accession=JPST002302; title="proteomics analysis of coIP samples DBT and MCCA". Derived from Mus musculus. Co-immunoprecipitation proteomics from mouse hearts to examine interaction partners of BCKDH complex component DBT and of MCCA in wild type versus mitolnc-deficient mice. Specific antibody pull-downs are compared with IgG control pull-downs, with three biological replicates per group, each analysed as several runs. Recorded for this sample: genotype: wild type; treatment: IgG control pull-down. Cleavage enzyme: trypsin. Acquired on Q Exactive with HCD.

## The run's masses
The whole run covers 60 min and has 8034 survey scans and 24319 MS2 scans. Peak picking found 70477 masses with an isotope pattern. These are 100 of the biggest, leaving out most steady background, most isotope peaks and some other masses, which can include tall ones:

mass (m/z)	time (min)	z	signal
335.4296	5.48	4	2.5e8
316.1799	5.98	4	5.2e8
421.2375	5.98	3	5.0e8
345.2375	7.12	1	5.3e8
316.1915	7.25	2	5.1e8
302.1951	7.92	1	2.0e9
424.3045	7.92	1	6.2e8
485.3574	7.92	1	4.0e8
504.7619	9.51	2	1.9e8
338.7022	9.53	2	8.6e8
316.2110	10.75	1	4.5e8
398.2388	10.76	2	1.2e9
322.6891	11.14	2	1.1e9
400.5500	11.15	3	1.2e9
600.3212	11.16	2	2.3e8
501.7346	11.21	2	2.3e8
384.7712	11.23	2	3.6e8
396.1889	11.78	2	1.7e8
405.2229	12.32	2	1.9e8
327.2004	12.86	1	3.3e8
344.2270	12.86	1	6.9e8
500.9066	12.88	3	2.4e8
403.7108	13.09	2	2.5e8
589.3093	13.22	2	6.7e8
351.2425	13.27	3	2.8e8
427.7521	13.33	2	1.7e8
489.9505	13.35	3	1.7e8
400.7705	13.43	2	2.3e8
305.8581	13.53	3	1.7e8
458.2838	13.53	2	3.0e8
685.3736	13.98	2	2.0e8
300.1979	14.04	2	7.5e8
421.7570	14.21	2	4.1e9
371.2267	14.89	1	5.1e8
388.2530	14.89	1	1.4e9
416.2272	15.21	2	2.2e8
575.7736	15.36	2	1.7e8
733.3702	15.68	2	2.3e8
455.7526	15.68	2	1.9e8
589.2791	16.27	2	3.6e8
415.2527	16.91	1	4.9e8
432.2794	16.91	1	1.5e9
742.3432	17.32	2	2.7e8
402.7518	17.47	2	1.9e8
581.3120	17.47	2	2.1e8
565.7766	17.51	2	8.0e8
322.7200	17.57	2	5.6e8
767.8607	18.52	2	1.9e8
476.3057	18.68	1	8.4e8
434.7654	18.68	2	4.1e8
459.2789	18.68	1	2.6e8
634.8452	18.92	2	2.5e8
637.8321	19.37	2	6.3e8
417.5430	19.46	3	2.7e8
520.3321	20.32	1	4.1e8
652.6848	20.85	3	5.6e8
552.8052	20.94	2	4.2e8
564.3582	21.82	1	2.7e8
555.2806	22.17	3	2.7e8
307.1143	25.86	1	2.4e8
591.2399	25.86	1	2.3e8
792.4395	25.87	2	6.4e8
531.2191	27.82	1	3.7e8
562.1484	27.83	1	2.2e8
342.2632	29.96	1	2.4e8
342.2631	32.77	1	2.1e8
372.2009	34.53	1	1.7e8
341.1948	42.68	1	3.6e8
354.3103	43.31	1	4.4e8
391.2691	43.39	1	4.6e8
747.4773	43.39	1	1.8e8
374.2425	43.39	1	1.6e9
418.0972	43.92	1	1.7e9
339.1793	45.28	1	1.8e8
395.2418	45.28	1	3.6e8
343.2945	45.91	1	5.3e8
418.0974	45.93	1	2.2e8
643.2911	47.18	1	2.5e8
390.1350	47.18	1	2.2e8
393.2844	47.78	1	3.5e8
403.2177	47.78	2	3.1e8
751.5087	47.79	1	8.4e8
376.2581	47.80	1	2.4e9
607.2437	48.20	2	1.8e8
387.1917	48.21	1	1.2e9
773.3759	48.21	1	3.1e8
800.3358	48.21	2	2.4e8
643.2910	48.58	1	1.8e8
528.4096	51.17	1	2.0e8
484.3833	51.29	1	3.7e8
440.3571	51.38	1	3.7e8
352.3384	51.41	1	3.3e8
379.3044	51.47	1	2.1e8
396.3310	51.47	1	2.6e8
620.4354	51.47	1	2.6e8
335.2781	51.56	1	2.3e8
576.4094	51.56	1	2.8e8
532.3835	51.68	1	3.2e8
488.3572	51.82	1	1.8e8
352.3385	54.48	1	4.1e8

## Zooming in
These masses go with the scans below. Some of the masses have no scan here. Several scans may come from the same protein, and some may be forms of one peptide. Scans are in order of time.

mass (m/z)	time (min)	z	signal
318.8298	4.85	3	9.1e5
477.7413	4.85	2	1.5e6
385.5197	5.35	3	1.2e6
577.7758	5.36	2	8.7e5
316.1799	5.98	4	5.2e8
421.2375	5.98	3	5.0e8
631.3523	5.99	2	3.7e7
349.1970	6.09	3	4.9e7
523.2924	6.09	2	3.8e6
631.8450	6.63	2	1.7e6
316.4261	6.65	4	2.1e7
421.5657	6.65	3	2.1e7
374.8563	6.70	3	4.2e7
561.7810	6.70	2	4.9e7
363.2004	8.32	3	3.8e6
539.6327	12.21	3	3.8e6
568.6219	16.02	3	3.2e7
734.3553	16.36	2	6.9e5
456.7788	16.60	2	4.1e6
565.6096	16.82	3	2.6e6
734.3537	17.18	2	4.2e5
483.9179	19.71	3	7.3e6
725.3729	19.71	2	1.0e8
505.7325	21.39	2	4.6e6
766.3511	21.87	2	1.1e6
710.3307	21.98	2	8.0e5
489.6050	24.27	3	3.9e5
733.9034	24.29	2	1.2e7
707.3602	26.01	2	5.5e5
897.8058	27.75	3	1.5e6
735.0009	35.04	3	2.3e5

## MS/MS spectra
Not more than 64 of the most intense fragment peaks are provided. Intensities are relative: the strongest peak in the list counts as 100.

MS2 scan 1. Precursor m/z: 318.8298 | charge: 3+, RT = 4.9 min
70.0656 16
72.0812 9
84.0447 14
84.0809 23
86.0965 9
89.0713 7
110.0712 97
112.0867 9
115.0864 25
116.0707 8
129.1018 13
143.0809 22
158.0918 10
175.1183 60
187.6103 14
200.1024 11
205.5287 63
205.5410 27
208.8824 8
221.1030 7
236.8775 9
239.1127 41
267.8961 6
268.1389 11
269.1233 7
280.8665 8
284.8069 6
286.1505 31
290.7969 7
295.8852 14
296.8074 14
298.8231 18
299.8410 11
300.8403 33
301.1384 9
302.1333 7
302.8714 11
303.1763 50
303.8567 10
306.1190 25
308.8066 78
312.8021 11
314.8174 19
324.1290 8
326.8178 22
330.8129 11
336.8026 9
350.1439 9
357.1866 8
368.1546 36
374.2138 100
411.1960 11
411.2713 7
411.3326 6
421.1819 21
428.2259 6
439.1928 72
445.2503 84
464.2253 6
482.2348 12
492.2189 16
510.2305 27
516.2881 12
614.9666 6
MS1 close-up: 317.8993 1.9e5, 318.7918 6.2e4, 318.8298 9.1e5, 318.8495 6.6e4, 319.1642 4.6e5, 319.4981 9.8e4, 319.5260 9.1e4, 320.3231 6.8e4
Peak identities: E-H2O immonium 84.0447; H immonium 110.0712; R-NH3 immonium 112.0867; AA-CO internal 115.0864; AA internal 143.0809; y1-NH3+ 158.0918; y1+ 175.1183; y3++ 187.6103; AQ internal 200.1024; b2-H2O+ 221.1030; b2+ 239.1127; y2-NH3+ 286.1505; TEA internal 302.1333; y2+ 303.1763; b3-H2O+ 350.1439; y3-NH3+ 357.1866; b3+ 368.1546; y3+ 374.2138; a4+ 411.1960; b4-H2O+ 421.1819; y4-NH3+ 428.2259; b4+ 439.1928; y4+ 445.2503; a5+ 482.2348; b5-H2O+ 492.2189; b5+ 510.2305; y5+ 516.2881
Leading candidate: HTEAAAAQR 99%
Source protein: Heterogeneous nuclear ribonucleoprotein D0 (Hnrnpd, Q60668)

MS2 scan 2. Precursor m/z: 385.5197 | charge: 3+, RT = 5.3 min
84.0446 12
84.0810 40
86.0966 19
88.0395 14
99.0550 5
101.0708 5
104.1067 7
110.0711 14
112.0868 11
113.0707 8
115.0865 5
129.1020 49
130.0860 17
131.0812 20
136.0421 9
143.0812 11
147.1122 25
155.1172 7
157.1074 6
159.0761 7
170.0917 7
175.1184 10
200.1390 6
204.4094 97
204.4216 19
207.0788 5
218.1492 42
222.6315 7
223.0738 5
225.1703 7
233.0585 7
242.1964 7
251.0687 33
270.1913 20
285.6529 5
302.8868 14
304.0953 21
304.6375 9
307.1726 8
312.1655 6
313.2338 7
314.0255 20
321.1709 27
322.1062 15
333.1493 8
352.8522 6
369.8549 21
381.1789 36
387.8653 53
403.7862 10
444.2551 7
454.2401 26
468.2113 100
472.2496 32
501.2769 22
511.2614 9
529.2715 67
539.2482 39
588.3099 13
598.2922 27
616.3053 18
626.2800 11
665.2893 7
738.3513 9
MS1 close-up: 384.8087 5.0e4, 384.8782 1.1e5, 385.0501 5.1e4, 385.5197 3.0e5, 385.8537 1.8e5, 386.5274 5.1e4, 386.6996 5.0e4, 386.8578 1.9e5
Peak identities: K-NH3 immonium 84.0810; L/I immonium 86.0966; D immonium 88.0395; R-NH3 immonium 112.0868; y1-H2O+ 129.1020; y1-NH3+ 130.0860; SA-CO internal 131.0812; y1+ 147.1122; SA internal 159.0761; y2-H2O+ 200.1390; y2+ 218.1492; SM[Dioxidation]-CO internal 223.0738; SM[Dioxidation]-H2O internal 233.0585; a2+ 242.1964; SM[Dioxidation] internal 251.0687; b2+ 270.1913; ASM[Dioxidation]-H2O internal 304.0953; y6-H2O++ 304.6375; ASM[Dioxidation] internal 322.1062; y7-H2O++ 333.1493; y3+ 381.1789; a4+ 444.2551; b4-H2O+ 454.2401; y4+ 468.2113; b4+ 472.2496; a5+ 501.2769; b5-H2O+ 511.2614; b5+ 529.2715; y5+ 539.2482; a6+ 588.3099; b6-H2O+ 598.2922; b6+ 616.3053; y6+ 626.2800; y7-H2O+ 665.2893
Leading candidate: RLDSGSASM[Dioxidation]AK 90%
Source protein: Long-chain specific acyl-CoA dehydrogenase, mitochondrial (Acadl, P51174)

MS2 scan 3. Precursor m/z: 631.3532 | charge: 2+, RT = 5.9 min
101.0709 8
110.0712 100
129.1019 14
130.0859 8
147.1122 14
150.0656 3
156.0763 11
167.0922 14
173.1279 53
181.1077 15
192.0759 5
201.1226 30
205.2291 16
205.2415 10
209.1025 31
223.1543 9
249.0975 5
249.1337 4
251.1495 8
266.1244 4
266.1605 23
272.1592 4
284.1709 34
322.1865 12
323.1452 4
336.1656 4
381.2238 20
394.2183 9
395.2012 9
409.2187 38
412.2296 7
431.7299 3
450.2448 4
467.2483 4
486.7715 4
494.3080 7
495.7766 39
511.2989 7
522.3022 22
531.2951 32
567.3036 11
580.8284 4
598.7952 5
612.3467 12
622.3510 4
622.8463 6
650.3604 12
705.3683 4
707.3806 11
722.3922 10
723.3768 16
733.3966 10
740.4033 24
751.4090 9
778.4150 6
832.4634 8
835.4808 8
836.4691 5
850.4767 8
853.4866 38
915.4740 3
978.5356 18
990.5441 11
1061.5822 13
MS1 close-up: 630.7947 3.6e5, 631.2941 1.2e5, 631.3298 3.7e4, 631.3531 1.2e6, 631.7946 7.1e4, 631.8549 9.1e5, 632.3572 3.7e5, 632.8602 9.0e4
Peak identities: Q immonium 101.0709; H immonium 110.0712; y1-H2O+ 129.1019; y1-NH3+ 130.0859; y1+ 147.1122; a2+ 173.1279; AH-CO internal 181.1077; b2+ 201.1226; AH internal 209.1025; HI-CO internal 223.1543; HI internal 251.1495; QH internal 266.1244; y2-H2O+ 266.1605; b3+ 272.1592; y2+ 284.1709; AHI internal 322.1865; a4+ 381.2238; y3-H2O+ 394.2183; y3-NH3+ 395.2012; b4+ 409.2187; y3+ 412.2296; AHIQ internal 450.2448; y8-H2O++ 486.7715; a5+ 494.3080; y8++ 495.7766; y4+ 511.2989; b5+ 522.3022; y9++ 531.2951; y10++ 580.8284; y5+ 612.3467; p-H2O++ 622.3510; b6+ 650.3604; y6-H2O+ 722.3922; y6-NH3+ 723.3768; b7-H2O+ 733.3966; y6+ 740.4033; b7+ 751.4090; b8-H2O+ 832.4634; y7-H2O+ 835.4808; b8+ 850.4767; y7+ 853.4866; b9+ 978.5356; y8+ 990.5441; y9+ 1061.5822
Leading candidate: TVAHIQTVQHK 99%
Source protein: Long-chain specific acyl-CoA dehydrogenase, mitochondrial (Acadl, P51174)

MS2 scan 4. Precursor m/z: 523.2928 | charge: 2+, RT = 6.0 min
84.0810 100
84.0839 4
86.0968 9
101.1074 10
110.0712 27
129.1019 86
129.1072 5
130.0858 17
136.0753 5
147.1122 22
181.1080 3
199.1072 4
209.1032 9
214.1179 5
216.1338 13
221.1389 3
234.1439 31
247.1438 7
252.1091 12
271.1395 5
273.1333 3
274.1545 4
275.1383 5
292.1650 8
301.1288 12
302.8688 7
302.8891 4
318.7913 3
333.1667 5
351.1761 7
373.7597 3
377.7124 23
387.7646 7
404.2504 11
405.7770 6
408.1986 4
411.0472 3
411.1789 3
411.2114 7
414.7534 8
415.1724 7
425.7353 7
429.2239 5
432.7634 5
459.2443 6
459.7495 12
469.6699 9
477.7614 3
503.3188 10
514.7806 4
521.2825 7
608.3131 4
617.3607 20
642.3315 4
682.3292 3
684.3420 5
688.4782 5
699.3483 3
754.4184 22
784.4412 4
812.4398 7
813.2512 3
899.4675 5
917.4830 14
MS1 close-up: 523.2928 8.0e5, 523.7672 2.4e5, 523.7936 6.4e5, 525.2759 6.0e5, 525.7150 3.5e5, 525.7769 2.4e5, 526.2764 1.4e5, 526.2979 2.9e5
Peak identities: K-NH3 immonium 84.0810; L/I immonium 86.0968; a1+ 101.1074; H immonium 110.0712; y1-H2O+ 129.1019; y1-NH3+ 130.0858; Y immonium 136.0753; y1+ 147.1122; NV internal 214.1179; y2-H2O+ 216.1338; y2+ 234.1439; HN internal 252.1091; NVG internal 271.1395; YH-CO internal 273.1333; b2-H2O+ 274.1545; b2-NH3+ 275.1383; b2+ 292.1650; YH internal 301.1288; HNV internal 351.1761; y7++ 377.7124; y4+ 404.2504; HNVG internal 408.1986; b3-H2O+ 411.2114; YHN internal 415.1724; b3+ 429.2239; y8++ 459.2443; y5+ 503.3188; p-NH3++ 514.7806; y6+ 617.3607; b5+ 642.3315; b6-NH3+ 682.3292; b6+ 699.3483; y7+ 754.4184; a7+ 784.4412; b7+ 812.4398; b8+ 899.4675; y8+ 917.4830
Leading candidate: KYHNVGLSK 99%
Source protein: Heterogeneous nuclear ribonucleoprotein D0 (Hnrnpd, Q60668)

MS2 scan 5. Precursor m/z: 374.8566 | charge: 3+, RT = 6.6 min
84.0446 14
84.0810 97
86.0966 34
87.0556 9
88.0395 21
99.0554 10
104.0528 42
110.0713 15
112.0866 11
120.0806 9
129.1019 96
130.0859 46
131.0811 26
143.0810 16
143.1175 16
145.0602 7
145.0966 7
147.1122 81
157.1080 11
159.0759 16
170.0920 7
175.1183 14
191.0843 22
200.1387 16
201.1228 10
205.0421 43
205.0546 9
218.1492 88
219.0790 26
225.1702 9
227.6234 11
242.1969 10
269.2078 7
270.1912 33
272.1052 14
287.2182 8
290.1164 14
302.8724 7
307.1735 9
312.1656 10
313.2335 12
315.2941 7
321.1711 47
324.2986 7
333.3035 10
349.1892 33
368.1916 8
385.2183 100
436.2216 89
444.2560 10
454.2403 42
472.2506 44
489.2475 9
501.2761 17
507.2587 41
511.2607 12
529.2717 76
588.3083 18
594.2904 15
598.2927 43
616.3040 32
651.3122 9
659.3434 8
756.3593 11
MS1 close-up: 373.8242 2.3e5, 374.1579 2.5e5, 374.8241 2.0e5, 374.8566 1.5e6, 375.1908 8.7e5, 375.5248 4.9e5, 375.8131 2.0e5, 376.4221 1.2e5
Compared with scan 2, the neutral mass is about 31.99 Da lighter. Recurring here: that scan's b2+, b4+, b5+, b6+, y1+ and y2+. Shifted by that mass: scan 2's y3+ to 349.1892, y4+ to 436.2216, y5+ to 507.2587, y6+ to 594.2904.
Peak identities: K-NH3 immonium 84.0810; L/I immonium 86.0966; D immonium 88.0395; M immonium 104.0528; R-NH3 immonium 112.0866; y1-H2O+ 129.1019; y1-NH3+ 130.0859; SA-CO internal 131.0811; SG internal 145.0602; y1+ 147.1122; SA internal 159.0759; SM-CO internal 191.0843; y2-H2O+ 200.1387; y2-NH3+ 201.1228; y2+ 218.1492; SM internal 219.0790; b4-H2O++ 227.6234; a2+ 242.1969; b2+ 270.1912; ASM-H2O internal 272.1052; ASM internal 290.1164; y3+ 349.1892; b3-NH3+ 368.1916; b3+ 385.2183; y4+ 436.2216; a4+ 444.2560; b4-H2O+ 454.2403; b4+ 472.2506; y5-H2O+ 489.2475; a5+ 501.2761; y5+ 507.2587; b5-H2O+ 511.2607; b5+ 529.2717; a6+ 588.3083; y6+ 594.2904; b6-H2O+ 598.2927; b6+ 616.3040; y7+ 651.3122; b8-H2O+ 756.3593
Leading candidate: RLDSGSASMAK 99%
Source protein: Long-chain specific acyl-CoA dehydrogenase, mitochondrial (Acadl, P51174)

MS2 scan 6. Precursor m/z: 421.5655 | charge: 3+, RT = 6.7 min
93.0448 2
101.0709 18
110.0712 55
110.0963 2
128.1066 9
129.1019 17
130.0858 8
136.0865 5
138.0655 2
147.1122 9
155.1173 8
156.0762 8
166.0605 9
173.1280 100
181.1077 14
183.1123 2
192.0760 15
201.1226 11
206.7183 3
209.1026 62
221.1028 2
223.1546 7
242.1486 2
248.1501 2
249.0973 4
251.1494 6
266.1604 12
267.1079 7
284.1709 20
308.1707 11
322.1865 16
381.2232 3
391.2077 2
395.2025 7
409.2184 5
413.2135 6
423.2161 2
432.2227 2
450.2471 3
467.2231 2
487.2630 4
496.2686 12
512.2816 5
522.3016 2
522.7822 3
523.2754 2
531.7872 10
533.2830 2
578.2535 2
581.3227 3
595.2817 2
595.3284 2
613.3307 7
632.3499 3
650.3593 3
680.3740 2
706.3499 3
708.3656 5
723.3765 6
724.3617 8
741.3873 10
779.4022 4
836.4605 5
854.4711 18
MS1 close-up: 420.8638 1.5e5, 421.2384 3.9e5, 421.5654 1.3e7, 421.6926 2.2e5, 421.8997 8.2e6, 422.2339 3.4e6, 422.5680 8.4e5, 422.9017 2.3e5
Relative to scan 3, the neutral mass is about 0.98 Da heavier. Shared peaks include scan 3's b2+, b4+, b5+, b6+, y1+ and y2+. Shifted by that mass: scan 3's y3+ to 413.2135, y4+ to 512.2816, y5+ to 613.3307, y6+ to 741.3873, y7+ to 854.4711.
Peak identities: Q immonium 101.0709; H immonium 110.0712; y1-H2O+ 129.1019; y1-NH3+ 130.0858; y1+ 147.1122; a2+ 173.1280; AH-CO internal 181.1077; b2-H2O+ 183.1123; b2+ 201.1226; AH internal 209.1026; HI-CO internal 223.1546; IQ internal 242.1486; HI internal 251.1494; y2-H2O+ 266.1604; Q[Deamidated]H internal 267.1079; y2+ 284.1709; VAH internal 308.1707; AHI internal 322.1865; a4+ 381.2232; b4-H2O+ 391.2077; y3-H2O+ 395.2025; b4+ 409.2184; y3+ 413.2135; AHIQ internal 450.2471; TVQ[Deamidated]H internal 467.2231; y8-H2O++ 487.2630; y8++ 496.2686; y4+ 512.2816; b5+ 522.3016; y9-H2O++ 522.7822; y9-NH3++ 523.2754; y9++ 531.7872; y10++ 581.3227; y5+ 613.3307; b6-H2O+ 632.3499; b6+ 650.3593; y6-H2O+ 723.3765; y6-NH3+ 724.3617; y6+ 741.3873; y7-H2O+ 836.4605; y7+ 854.4711
Leading candidate: TVAHIQTVQ[Deamidated]HK 99%
Source protein: Long-chain specific acyl-CoA dehydrogenase, mitochondrial (Acadl, P51174)

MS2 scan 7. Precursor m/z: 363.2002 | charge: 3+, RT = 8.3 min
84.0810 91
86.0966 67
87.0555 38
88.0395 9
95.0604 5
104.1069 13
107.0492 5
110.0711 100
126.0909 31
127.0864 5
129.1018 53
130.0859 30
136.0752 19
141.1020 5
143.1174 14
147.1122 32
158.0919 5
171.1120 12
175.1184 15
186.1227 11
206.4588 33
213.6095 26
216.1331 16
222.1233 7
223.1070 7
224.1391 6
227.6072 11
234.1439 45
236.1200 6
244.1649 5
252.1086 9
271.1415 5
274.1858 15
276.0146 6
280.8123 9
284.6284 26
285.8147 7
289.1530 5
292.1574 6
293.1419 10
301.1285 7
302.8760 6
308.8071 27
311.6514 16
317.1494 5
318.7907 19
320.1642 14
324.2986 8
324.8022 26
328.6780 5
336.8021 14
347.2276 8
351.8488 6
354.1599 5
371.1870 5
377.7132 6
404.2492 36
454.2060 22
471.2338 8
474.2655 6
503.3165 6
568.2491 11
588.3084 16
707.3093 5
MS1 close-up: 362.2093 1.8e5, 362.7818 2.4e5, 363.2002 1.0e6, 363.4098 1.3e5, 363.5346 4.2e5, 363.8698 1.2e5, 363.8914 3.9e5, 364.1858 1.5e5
Compared with scan 4, this peptide measures about 42.01 Da heavier. Shared peaks include scan 4's y1+, y2+, y4+, y5+ and y7++. Shifted by that mass: that scan's b3+ to 471.2338.
Peak identities: K-NH3 immonium 84.0810; L/I immonium 86.0966; N immonium 87.0555; H immonium 110.0711; y1-H2O+ 129.1018; y1-NH3+ 130.0859; Y immonium 136.0752; a1+ 143.1174; y1+ 147.1122; b1+ 171.1120; y6+++ 206.4588; y2-H2O+ 216.1331; b3-NH3++ 227.6072; y2+ 234.1439; b3++ 236.1200; HN internal 252.1086; NVG internal 271.1415; b4-NH3++ 284.6284; b4++ 293.1419; YH internal 301.1285; b2-NH3+ 317.1494; y3+ 347.2276; b6++ 371.1870; y7++ 377.7132; y4+ 404.2492; b3-NH3+ 454.2060; b3+ 471.2338; y5+ 503.3165; b4-NH3+ 568.2491
Leading candidate: [Acetyl]-KYHNVGLSK 80% / K[Acetyl]YHNVGLSK 15%
Localization is not certain.
Source protein: Heterogeneous nuclear ribonucleoprotein D0 (Hnrnpd, Q60668)

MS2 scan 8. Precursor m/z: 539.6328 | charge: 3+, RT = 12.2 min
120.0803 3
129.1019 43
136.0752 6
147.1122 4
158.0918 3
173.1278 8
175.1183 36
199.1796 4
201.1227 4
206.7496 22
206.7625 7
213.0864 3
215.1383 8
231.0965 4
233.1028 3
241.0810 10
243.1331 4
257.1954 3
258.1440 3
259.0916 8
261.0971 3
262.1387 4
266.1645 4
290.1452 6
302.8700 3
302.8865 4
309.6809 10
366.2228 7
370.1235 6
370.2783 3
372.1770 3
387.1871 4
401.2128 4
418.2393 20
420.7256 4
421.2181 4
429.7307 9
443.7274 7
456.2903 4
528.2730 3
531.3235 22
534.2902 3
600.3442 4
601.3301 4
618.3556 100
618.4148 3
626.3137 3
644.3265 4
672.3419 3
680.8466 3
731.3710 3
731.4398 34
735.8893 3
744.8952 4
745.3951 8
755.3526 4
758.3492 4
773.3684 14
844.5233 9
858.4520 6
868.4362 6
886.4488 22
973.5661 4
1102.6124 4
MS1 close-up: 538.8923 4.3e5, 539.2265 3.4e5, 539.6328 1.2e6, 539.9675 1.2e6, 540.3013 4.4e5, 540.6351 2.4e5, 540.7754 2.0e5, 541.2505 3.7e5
Peak identities: b2++ 129.1019; y1-NH3+ 158.0918; IS-CO internal 173.1278; y1+ 175.1183; IS internal 201.1227; EL-CO internal 215.1383; EE-CO internal 231.0965; EE-H2O internal 241.0810; EL internal 243.1331; b2+ 257.1954; b4++ 258.1440; EE internal 259.0916; y4++ 266.1645; y2+ 290.1452; y5++ 309.6809; y6++ 366.2228; EEL internal 372.1770; b6++ 387.1871; y3-NH3+ 401.2128; y3+ 418.2393; b7++ 443.7274; y4+ 531.3235; y5-H2O+ 600.3442; y5-NH3+ 601.3301; y5+ 618.3556; b5-H2O+ 626.3137; b5+ 644.3265; y11-NH3++ 672.3419; y11++ 680.8466; y6+ 731.4398; y12-H2O++ 735.8893; y12++ 744.8952; b6-H2O+ 755.3526; b6+ 773.3684; y7+ 844.5233; a7+ 858.4520; b7-H2O+ 868.4362; b7+ 886.4488; y8+ 973.5661; y9+ 1102.6124
Leading candidate: KKEEEELISLKDR 99%
Source protein: Troponin T, cardiac muscle (Tnnt2, P50752)

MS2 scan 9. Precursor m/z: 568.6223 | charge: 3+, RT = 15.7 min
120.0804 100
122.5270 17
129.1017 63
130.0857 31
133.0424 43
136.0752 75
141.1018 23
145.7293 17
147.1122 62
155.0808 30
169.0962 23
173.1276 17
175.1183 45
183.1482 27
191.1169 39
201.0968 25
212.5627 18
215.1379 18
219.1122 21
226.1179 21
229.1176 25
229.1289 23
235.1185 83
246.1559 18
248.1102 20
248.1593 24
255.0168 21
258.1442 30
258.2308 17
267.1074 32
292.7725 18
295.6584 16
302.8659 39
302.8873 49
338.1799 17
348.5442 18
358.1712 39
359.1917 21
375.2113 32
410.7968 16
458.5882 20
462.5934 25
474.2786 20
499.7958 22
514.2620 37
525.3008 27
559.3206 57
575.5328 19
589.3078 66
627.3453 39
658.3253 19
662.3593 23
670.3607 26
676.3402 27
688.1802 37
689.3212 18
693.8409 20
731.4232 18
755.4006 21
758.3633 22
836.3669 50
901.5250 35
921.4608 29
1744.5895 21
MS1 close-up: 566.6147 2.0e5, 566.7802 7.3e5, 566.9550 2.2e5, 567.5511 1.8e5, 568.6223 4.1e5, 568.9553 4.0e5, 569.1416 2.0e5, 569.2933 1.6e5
Peak identities: F immonium 120.0804; y1-H2O+ 129.1017; y1-NH3+ 130.0857; C(cam) immonium 133.0424; y1+ 147.1122; b4-NH3++ 229.1289; y2+ 248.1593; y3-H2O+ 359.1917; b3+ 375.2113; b4+ 474.2786; y4+ 514.2620; b5+ 589.3078; y5+ 627.3453; b6-H2O+ 658.3253; b6+ 676.3402; y6+ 755.4006; b7+ 836.3669
Leading candidate: RAFVDSC[Carbamidomethyl]LQLHETK 99%
Source protein: Long-chain specific acyl-CoA dehydrogenase, mitochondrial (Acadl, P51174)

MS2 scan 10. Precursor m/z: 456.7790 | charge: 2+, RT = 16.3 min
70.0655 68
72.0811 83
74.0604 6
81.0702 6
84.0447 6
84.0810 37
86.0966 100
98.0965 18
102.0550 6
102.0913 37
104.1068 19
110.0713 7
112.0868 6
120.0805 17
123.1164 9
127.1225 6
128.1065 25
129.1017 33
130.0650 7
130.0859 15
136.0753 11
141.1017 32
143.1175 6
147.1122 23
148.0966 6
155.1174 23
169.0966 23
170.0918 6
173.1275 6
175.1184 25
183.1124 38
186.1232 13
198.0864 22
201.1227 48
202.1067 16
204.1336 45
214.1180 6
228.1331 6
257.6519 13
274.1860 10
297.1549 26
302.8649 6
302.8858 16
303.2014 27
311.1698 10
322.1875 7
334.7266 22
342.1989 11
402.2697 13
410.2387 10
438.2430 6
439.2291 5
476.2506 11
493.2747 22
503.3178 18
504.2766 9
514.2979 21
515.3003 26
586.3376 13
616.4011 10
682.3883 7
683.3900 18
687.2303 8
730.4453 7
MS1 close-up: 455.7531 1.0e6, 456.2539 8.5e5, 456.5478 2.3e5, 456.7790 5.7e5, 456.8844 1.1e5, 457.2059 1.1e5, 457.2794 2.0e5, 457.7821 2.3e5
Peak identities: V immonium 72.0811; T immonium 74.0604; K-NH3 immonium 84.0810; L/I immonium 86.0966; a1+ 98.0965; y1-H2O+ 129.1017; y1-NH3+ 130.0859; y1+ 147.1122; a2+ 155.1174; b2+ 183.1124; y2-H2O+ 186.1232; y2+ 204.1336; b3+ 297.1549; y3+ 303.2014; y4+ 402.2697; b4+ 410.2387; b5-H2O+ 493.2747; y5+ 503.3178; y6+ 616.4011; y7+ 730.4453
Leading candidate: [Delta:H(2)C(2)]-VGNLTVVGK 85%
Source protein: Aspartate aminotransferase, cytoplasmic (Got1, P05201)

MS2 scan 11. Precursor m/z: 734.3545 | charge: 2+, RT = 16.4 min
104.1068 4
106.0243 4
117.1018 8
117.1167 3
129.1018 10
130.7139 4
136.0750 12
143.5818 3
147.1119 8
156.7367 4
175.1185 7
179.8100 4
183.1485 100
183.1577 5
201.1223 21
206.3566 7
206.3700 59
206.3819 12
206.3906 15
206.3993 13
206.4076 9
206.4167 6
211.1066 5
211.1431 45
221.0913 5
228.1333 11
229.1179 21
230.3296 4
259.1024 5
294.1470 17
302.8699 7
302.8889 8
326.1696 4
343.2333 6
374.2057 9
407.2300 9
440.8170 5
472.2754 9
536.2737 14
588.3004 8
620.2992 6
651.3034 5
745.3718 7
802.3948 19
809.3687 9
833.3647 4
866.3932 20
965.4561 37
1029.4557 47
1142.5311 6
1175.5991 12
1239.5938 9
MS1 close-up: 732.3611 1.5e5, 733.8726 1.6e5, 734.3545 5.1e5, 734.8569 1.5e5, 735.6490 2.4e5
Peak identities: y1-H2O+ 129.1018; Y immonium 136.0750; y1+ 147.1119; a2+ 201.1223; b2-H2O+ 211.1066; b2+ 229.1179; y2+ 294.1470; b3+ 326.1696; y3-CH4SO+ 343.2333; PIY internal 374.2057; y3+ 407.2300; y4-CH4SO+ 472.2754; y4+ 536.2737; y11-CH4SO++ 588.3004; y11++ 620.2992; y5+ 651.3034; y7-CH4SO+ 745.3718; y8-CH4SO+ 802.3948; y7+ 809.3687; y8+ 866.3932; y9-CH4SO+ 965.4561; y9+ 1029.4557; y10+ 1142.5311; y11-CH4SO+ 1175.5991; y11+ 1239.5938
Leading candidate: VQ[Deamidated]PIYGGTN[Deamidated]EIM[Oxidation]K 98%
Source protein: Long-chain specific acyl-CoA dehydrogenase, mitochondrial (Acadl, P51174)

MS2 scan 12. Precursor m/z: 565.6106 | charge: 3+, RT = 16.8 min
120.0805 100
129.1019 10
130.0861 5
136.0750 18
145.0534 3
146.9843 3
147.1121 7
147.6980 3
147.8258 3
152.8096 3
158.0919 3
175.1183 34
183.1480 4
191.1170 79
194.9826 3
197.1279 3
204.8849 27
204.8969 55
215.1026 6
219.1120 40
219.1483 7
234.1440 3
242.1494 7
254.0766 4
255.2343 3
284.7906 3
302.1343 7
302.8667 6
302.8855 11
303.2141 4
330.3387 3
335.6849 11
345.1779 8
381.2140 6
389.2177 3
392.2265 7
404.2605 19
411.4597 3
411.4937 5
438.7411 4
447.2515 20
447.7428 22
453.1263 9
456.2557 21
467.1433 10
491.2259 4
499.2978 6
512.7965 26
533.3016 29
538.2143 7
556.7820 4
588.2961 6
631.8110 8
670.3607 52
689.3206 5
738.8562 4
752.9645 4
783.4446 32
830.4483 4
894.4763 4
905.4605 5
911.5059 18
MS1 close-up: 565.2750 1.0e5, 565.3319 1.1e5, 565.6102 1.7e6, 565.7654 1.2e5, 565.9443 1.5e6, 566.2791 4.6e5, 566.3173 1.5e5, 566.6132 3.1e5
Peak identities: F immonium 120.0805; y1-NH3+ 158.0919; y1+ 175.1183; a2+ 191.1170; VD internal 215.1026; b2+ 219.1120; LQ internal 242.1494; VDS internal 302.1343; y2+ 303.2141; y5++ 335.6849; y6++ 392.2265; y3+ 404.2605; y7-H2O++ 447.2515; y7-NH3++ 447.7428; VDSC[Trioxidation] internal 453.1263; y7++ 456.2557; DSC[Trioxidation]L internal 467.1433; y8++ 512.7965; y4+ 533.3016; y9++ 588.2961; y10++ 631.8110; y5+ 670.3607; y11++ 689.3206; y12++ 738.8562; y6+ 783.4446; y7-NH3+ 894.4763; y7+ 911.5059
Leading candidate: AFVDSC[Trioxidation]LQLHETKR 90%
Source protein: Long-chain specific acyl-CoA dehydrogenase, mitochondrial (Acadl, P51174)

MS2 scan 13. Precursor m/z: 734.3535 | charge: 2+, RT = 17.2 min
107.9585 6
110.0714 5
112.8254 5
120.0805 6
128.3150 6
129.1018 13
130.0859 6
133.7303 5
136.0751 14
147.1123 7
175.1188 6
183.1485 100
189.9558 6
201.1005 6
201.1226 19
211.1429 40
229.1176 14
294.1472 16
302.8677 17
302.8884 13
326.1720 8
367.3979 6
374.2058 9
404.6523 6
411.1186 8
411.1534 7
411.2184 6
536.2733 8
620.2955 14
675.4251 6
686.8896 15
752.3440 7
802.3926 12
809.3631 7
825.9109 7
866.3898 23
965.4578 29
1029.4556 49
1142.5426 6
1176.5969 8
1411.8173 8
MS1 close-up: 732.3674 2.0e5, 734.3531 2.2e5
Same precursor as scan 11. The peaks in common include scan 11's y1+, y2+, y4+, y7+, y8+, y9+, y10+ and y11++.
Peak identities: y1-H2O+ 129.1018; y1-NH3+ 130.0859; Y immonium 136.0751; y1+ 147.1123; a2+ 201.1226; b2+ 229.1176; y2+ 294.1472; b3+ 326.1720; PIY internal 374.2058; y4+ 536.2733; y11++ 620.2955; y6+ 752.3440; y8-CH4SO+ 802.3926; y7+ 809.3631; y8+ 866.3898; y9-CH4SO+ 965.4578; y9+ 1029.4556; y10+ 1142.5426
Leading candidate: VQ[Deamidated]PIYGGTN[Deamidated]EIM[Oxidation]K 98%
Source protein: Long-chain specific acyl-CoA dehydrogenase, mitochondrial (Acadl, P51174)

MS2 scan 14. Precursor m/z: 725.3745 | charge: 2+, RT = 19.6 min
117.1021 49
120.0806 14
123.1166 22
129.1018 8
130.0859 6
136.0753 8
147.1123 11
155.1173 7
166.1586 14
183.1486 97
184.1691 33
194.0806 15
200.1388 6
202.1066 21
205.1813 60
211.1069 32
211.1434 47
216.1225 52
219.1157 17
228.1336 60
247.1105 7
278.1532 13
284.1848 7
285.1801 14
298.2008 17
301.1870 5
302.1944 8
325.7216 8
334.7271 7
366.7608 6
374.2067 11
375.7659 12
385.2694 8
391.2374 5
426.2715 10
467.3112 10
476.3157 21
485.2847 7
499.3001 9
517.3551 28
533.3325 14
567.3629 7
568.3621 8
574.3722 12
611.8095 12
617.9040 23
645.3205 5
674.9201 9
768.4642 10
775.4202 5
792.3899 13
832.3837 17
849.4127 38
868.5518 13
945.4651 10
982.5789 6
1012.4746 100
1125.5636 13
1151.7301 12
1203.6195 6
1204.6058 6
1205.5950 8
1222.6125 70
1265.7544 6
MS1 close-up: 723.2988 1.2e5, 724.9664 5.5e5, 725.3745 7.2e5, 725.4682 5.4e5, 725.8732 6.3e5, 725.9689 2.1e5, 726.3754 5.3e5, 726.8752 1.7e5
Peak identities: y1-H2O+ 129.1018; y1-NH3+ 130.0859; Y immonium 136.0753; y1+ 147.1123; a2+ 200.1388; b2-NH3+ 211.1069; b2+ 228.1336; y2+ 278.1532; y3-NH3+ 374.2067; y3+ 391.2374; y11++ 611.8095; y7+ 792.3899; y8-NH3+ 832.3837; y8+ 849.4127; y9+ 1012.4746; y10+ 1125.5636; y11-H2O+ 1204.6058; y11-NH3+ 1205.5950; y11+ 1222.6125
Leading candidate: VQPIYGGTNEIMK 99%
Source protein: Long-chain specific acyl-CoA dehydrogenase, mitochondrial (Acadl, P51174)

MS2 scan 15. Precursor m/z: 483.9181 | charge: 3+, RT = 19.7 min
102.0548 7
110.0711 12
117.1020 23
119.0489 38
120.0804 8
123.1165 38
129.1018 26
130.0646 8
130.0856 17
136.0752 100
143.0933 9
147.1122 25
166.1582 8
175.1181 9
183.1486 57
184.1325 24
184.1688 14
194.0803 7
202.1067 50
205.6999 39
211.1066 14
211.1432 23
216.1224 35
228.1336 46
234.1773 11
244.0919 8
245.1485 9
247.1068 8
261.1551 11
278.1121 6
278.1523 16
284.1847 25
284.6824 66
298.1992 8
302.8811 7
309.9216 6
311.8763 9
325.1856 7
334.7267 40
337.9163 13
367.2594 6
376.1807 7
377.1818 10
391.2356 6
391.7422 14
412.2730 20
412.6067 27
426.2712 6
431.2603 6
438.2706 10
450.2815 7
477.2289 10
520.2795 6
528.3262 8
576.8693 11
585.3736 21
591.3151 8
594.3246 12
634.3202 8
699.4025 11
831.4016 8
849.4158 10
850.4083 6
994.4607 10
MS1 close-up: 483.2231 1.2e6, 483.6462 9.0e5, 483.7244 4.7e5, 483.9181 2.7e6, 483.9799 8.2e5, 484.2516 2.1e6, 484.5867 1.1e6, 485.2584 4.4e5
Same neutral mass as scan 14, at another charge and at about the same time. Recurring here: that scan's b2+, y1+, y2+, y3+ and y8+.
Peak identities: E immonium 102.0548; y1-H2O+ 129.1018; y1-NH3+ 130.0856; Y immonium 136.0752; y1+ 147.1122; b2-NH3+ 211.1066; b2+ 228.1336; YGG internal 278.1121; y2+ 278.1523; b3+ 325.1856; y3+ 391.2356; b4+ 438.2706; y4+ 520.2795; y5+ 634.3202; y8-H2O+ 831.4016; y8+ 849.4158; y9-H2O+ 994.4607
Leading candidate: VQPIYGGTNEIMK 99%
Source protein: Long-chain specific acyl-CoA dehydrogenase, mitochondrial (Acadl, P51174)

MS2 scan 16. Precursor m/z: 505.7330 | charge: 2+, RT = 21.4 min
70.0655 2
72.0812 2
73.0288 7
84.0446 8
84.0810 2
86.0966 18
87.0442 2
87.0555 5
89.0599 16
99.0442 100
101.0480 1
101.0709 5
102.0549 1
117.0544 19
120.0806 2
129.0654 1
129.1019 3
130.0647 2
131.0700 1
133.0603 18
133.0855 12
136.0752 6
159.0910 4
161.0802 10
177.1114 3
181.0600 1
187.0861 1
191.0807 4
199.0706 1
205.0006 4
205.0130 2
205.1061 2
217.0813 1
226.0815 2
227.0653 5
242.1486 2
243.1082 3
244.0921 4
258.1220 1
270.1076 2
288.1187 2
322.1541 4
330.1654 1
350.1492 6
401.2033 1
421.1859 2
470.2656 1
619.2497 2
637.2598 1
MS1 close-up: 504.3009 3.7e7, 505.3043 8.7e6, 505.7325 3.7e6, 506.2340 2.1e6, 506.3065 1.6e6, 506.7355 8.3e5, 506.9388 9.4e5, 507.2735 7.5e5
Peak identities: E-H2O immonium 84.0446; L/I immonium 86.0966; N immonium 87.0555; Q immonium 101.0709; E immonium 102.0549; y1+ 133.0603; Y immonium 136.0752; W immonium 159.0910; y2-H2O+ 243.1082; y2-NH3+ 244.0921; ASE-H2O internal 270.1076; ASE internal 288.1187; a2+ 322.1541; SEL internal 330.1654; b2+ 350.1492; ASEL internal 401.2033; b3+ 421.1859; b5-H2O+ 619.2497; b5+ 637.2598
Leading candidate: YWASELQN 70%
Source protein: Long-chain specific acyl-CoA dehydrogenase, mitochondrial (Acadl, P51174), if the peptide is right

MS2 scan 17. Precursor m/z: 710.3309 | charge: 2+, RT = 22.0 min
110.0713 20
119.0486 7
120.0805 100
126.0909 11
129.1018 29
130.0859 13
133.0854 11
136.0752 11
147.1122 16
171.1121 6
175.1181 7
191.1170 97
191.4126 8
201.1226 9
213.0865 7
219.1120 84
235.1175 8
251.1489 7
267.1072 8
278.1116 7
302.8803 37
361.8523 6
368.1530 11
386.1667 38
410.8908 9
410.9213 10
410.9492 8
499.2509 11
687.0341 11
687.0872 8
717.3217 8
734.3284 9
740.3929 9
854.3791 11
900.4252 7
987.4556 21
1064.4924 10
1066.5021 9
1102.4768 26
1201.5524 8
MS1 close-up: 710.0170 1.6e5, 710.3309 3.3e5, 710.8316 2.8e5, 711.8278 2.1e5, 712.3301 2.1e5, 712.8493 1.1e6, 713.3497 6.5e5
Peak identities: H immonium 110.0713; F immonium 120.0805; a2+ 191.1170; b2+ 219.1120; LH internal 251.1489; HE internal 267.1072; y3-H2O+ 368.1530; y3+ 386.1667; y4+ 499.2509; y6+ 740.3929; y7+ 900.4252; y8+ 987.4556; y9+ 1102.4768; y10+ 1201.5524
Leading candidate: AFVDSC[Carbamidomethyl]LQLHET 99%
Source protein: Long-chain specific acyl-CoA dehydrogenase, mitochondrial (Acadl, P51174)

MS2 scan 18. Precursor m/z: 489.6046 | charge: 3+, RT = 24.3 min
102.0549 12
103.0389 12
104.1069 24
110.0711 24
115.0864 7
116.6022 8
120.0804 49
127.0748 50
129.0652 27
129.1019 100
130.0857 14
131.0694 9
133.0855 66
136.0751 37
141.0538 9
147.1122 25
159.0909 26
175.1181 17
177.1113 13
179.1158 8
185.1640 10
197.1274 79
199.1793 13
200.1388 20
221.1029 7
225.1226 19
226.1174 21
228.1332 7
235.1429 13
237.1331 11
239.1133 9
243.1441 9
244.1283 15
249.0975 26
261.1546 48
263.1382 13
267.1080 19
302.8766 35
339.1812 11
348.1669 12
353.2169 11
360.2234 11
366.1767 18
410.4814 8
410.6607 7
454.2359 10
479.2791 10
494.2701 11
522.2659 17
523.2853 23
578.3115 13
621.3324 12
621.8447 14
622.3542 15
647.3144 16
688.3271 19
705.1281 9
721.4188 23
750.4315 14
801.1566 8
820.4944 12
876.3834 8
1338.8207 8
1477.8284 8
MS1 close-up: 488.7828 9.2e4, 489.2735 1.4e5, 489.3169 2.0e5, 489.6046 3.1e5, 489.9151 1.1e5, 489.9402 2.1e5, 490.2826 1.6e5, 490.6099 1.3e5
Peak identities: E immonium 102.0549; H immonium 110.0711; y1-H2O+ 129.1019; y1-NH3+ 130.0857; Y immonium 136.0751; y1+ 147.1122; a2+ 197.1274; b2+ 225.1226; y2-H2O+ 243.1441; y2-NH3+ 244.1283; y2+ 261.1546; VEH-H2O internal 348.1669; y3+ 360.2234; VEH internal 366.1767; y8++ 479.2791; y4+ 523.2853; y11++ 621.8447; y5+ 622.3542; b6+ 647.3144; y6+ 721.4188; y7+ 820.4944
Leading candidate: [Gln->pyro-Glu]-QIGVEHVVVYVNK 99%
Source protein: Elongation factor Tu, mitochondrial (Tufm, Q8BFR5)

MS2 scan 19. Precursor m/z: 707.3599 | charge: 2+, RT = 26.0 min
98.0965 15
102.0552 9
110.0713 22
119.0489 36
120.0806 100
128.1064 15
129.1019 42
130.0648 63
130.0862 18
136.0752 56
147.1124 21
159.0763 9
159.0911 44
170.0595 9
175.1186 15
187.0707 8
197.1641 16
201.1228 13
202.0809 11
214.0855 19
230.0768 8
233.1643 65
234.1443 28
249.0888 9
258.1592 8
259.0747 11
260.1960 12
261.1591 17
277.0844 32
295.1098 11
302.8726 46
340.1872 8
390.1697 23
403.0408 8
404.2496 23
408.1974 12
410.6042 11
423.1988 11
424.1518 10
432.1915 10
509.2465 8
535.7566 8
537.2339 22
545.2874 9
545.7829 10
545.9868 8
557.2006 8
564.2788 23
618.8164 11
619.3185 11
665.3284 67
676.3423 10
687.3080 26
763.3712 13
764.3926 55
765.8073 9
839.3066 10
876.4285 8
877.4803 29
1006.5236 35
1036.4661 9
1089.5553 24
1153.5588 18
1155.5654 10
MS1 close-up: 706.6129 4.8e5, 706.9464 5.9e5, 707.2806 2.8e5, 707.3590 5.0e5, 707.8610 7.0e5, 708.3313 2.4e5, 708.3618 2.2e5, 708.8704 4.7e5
Peak identities: E immonium 102.0552; F immonium 120.0806; y1-H2O+ 129.1019; y1-NH3+ 130.0862; y1+ 147.1124; a2+ 233.1643; y2+ 234.1443; b2+ 261.1591; M[Oxidation]EL internal 390.1697; y4+ 404.2496; b3+ 408.1974; FM[Oxidation]E internal 424.1518; TC[Carbamidomethyl]GL internal 432.1915; b4+ 537.2339; y5+ 564.2788; y6+ 665.3284; y7+ 764.3926; y8+ 877.4803; y9+ 1006.5236; y10-CH4SO+ 1089.5553; y10+ 1153.5588
Leading candidate: LFM[Oxidation]ELVTC[Carbamidomethyl]GLSK 99%
Source protein: Small ribosomal subunit protein mS31 (Mrps31, Q61733)

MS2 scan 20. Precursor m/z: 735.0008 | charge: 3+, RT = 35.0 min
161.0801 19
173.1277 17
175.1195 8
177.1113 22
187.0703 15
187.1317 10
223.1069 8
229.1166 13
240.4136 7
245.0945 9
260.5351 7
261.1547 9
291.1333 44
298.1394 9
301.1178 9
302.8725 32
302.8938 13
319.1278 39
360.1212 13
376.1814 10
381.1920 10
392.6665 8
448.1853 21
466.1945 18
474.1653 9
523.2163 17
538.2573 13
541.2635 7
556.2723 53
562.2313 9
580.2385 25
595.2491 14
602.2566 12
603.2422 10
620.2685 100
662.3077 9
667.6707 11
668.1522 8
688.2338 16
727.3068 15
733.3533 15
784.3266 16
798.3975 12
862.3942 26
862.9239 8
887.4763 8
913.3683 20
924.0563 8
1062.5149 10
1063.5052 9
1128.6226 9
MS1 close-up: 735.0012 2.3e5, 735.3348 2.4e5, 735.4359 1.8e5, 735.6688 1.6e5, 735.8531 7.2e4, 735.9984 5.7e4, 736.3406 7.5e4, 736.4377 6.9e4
Peak identities: GE internal 187.0703; EV internal 229.1166; PM[Oxidation] internal 245.0945; y2+ 261.1547; a2+ 291.1333; b2-H2O+ 301.1178; b2+ 319.1278; PM[Oxidation]D internal 360.1212; y3+ 376.1814; b3-H2O+ 448.1853; b3+ 466.1945; PM[Oxidation]DN internal 474.1653; b4+ 523.2163; y5-CH4SO+ 556.2723; b5-H2O+ 562.2313; b5+ 580.2385; y5-H2O+ 602.2566; y5-NH3+ 603.2422; y5+ 620.2685; b6+ 727.3068; y6+ 733.3533; b7+ 784.3266; y7-CH4SO+ 798.3975; y7+ 862.3942; b8+ 913.3683; y9+ 1062.5149
Leading candidate: [Delta:H(2)C(2)]-EYFGGFGEVESIELPM[Oxidation]DNK 90%
Source protein: Heterogeneous nuclear ribonucleoprotein D0 (Hnrnpd, Q60668)

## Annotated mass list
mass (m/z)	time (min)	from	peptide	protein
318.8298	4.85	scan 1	HTEAAAAQR	Hnrnpd
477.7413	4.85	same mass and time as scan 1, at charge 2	HTEAAAAQR	Hnrnpd
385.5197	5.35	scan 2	RLDSGSASM[Dioxidation]AK	Acadl
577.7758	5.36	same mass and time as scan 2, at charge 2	RLDSGSASM[Dioxidation]AK	Acadl
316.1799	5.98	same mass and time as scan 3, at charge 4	TVAHIQTVQHK	Acadl
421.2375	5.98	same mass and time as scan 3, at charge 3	TVAHIQTVQHK	Acadl
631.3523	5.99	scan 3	TVAHIQTVQHK	Acadl
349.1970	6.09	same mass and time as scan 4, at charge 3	KYHNVGLSK	Hnrnpd
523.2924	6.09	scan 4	KYHNVGLSK	Hnrnpd
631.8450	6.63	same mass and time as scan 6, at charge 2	TVAHIQTVQ[Deamidated]HK	Acadl
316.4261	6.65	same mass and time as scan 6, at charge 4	TVAHIQTVQ[Deamidated]HK	Acadl
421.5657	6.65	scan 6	TVAHIQTVQ[Deamidated]HK	Acadl
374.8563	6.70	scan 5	RLDSGSASMAK	Acadl
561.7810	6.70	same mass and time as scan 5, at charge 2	RLDSGSASMAK	Acadl
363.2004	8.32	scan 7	[Acetyl]-KYHNVGLSK (site uncertain)	Hnrnpd
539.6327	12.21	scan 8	KKEEEELISLKDR	Tnnt2
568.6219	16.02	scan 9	RAFVDSC[Carbamidomethyl]LQLHETK	Acadl
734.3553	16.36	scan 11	VQ[Deamidated]PIYGGTN[Deamidated]EIM[Oxidation]K	Acadl
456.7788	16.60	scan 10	[Delta:H(2)C(2)]-VGNLTVVGK	Got1
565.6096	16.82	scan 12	AFVDSC[Trioxidation]LQLHETKR	Acadl
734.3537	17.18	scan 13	VQ[Deamidated]PIYGGTN[Deamidated]EIM[Oxidation]K	Acadl
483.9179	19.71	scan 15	VQPIYGGTNEIMK	Acadl
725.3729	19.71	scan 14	VQPIYGGTNEIMK	Acadl
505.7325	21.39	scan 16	YWASELQN (uncertain)	Acadl, if the peptide is right
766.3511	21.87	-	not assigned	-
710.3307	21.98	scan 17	AFVDSC[Carbamidomethyl]LQLHET	Acadl
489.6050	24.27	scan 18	[Gln->pyro-Glu]-QIGVEHVVVYVNK	Tufm
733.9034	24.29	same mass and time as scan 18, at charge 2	[Gln->pyro-Glu]-QIGVEHVVVYVNK	Tufm
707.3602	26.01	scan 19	LFM[Oxidation]ELVTC[Carbamidomethyl]GLSK	Mrps31
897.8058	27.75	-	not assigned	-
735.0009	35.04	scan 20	[Delta:H(2)C(2)]-EYFGGFGEVESIELPM[Oxidation]DNK	Hnrnpd

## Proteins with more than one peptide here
- Scans 1, 4, 7 and 20: 3 peptides of Heterogeneous nuclear ribonucleoprotein D0 (Hnrnpd, Q60668). These scans cover residues 86-94, 200-218 and 243-251 of its 355 residues.
- Scans 2, 3, 5, 6, 9, 11, 12, 13, 14, 15 and 17: 6 peptides of Long-chain specific acyl-CoA dehydrogenase, mitochondrial (Acadl, P51174). These scans cover residues 323-333, 345-369 and 407-419 of its 430 residues. Scan 16 may belong here too.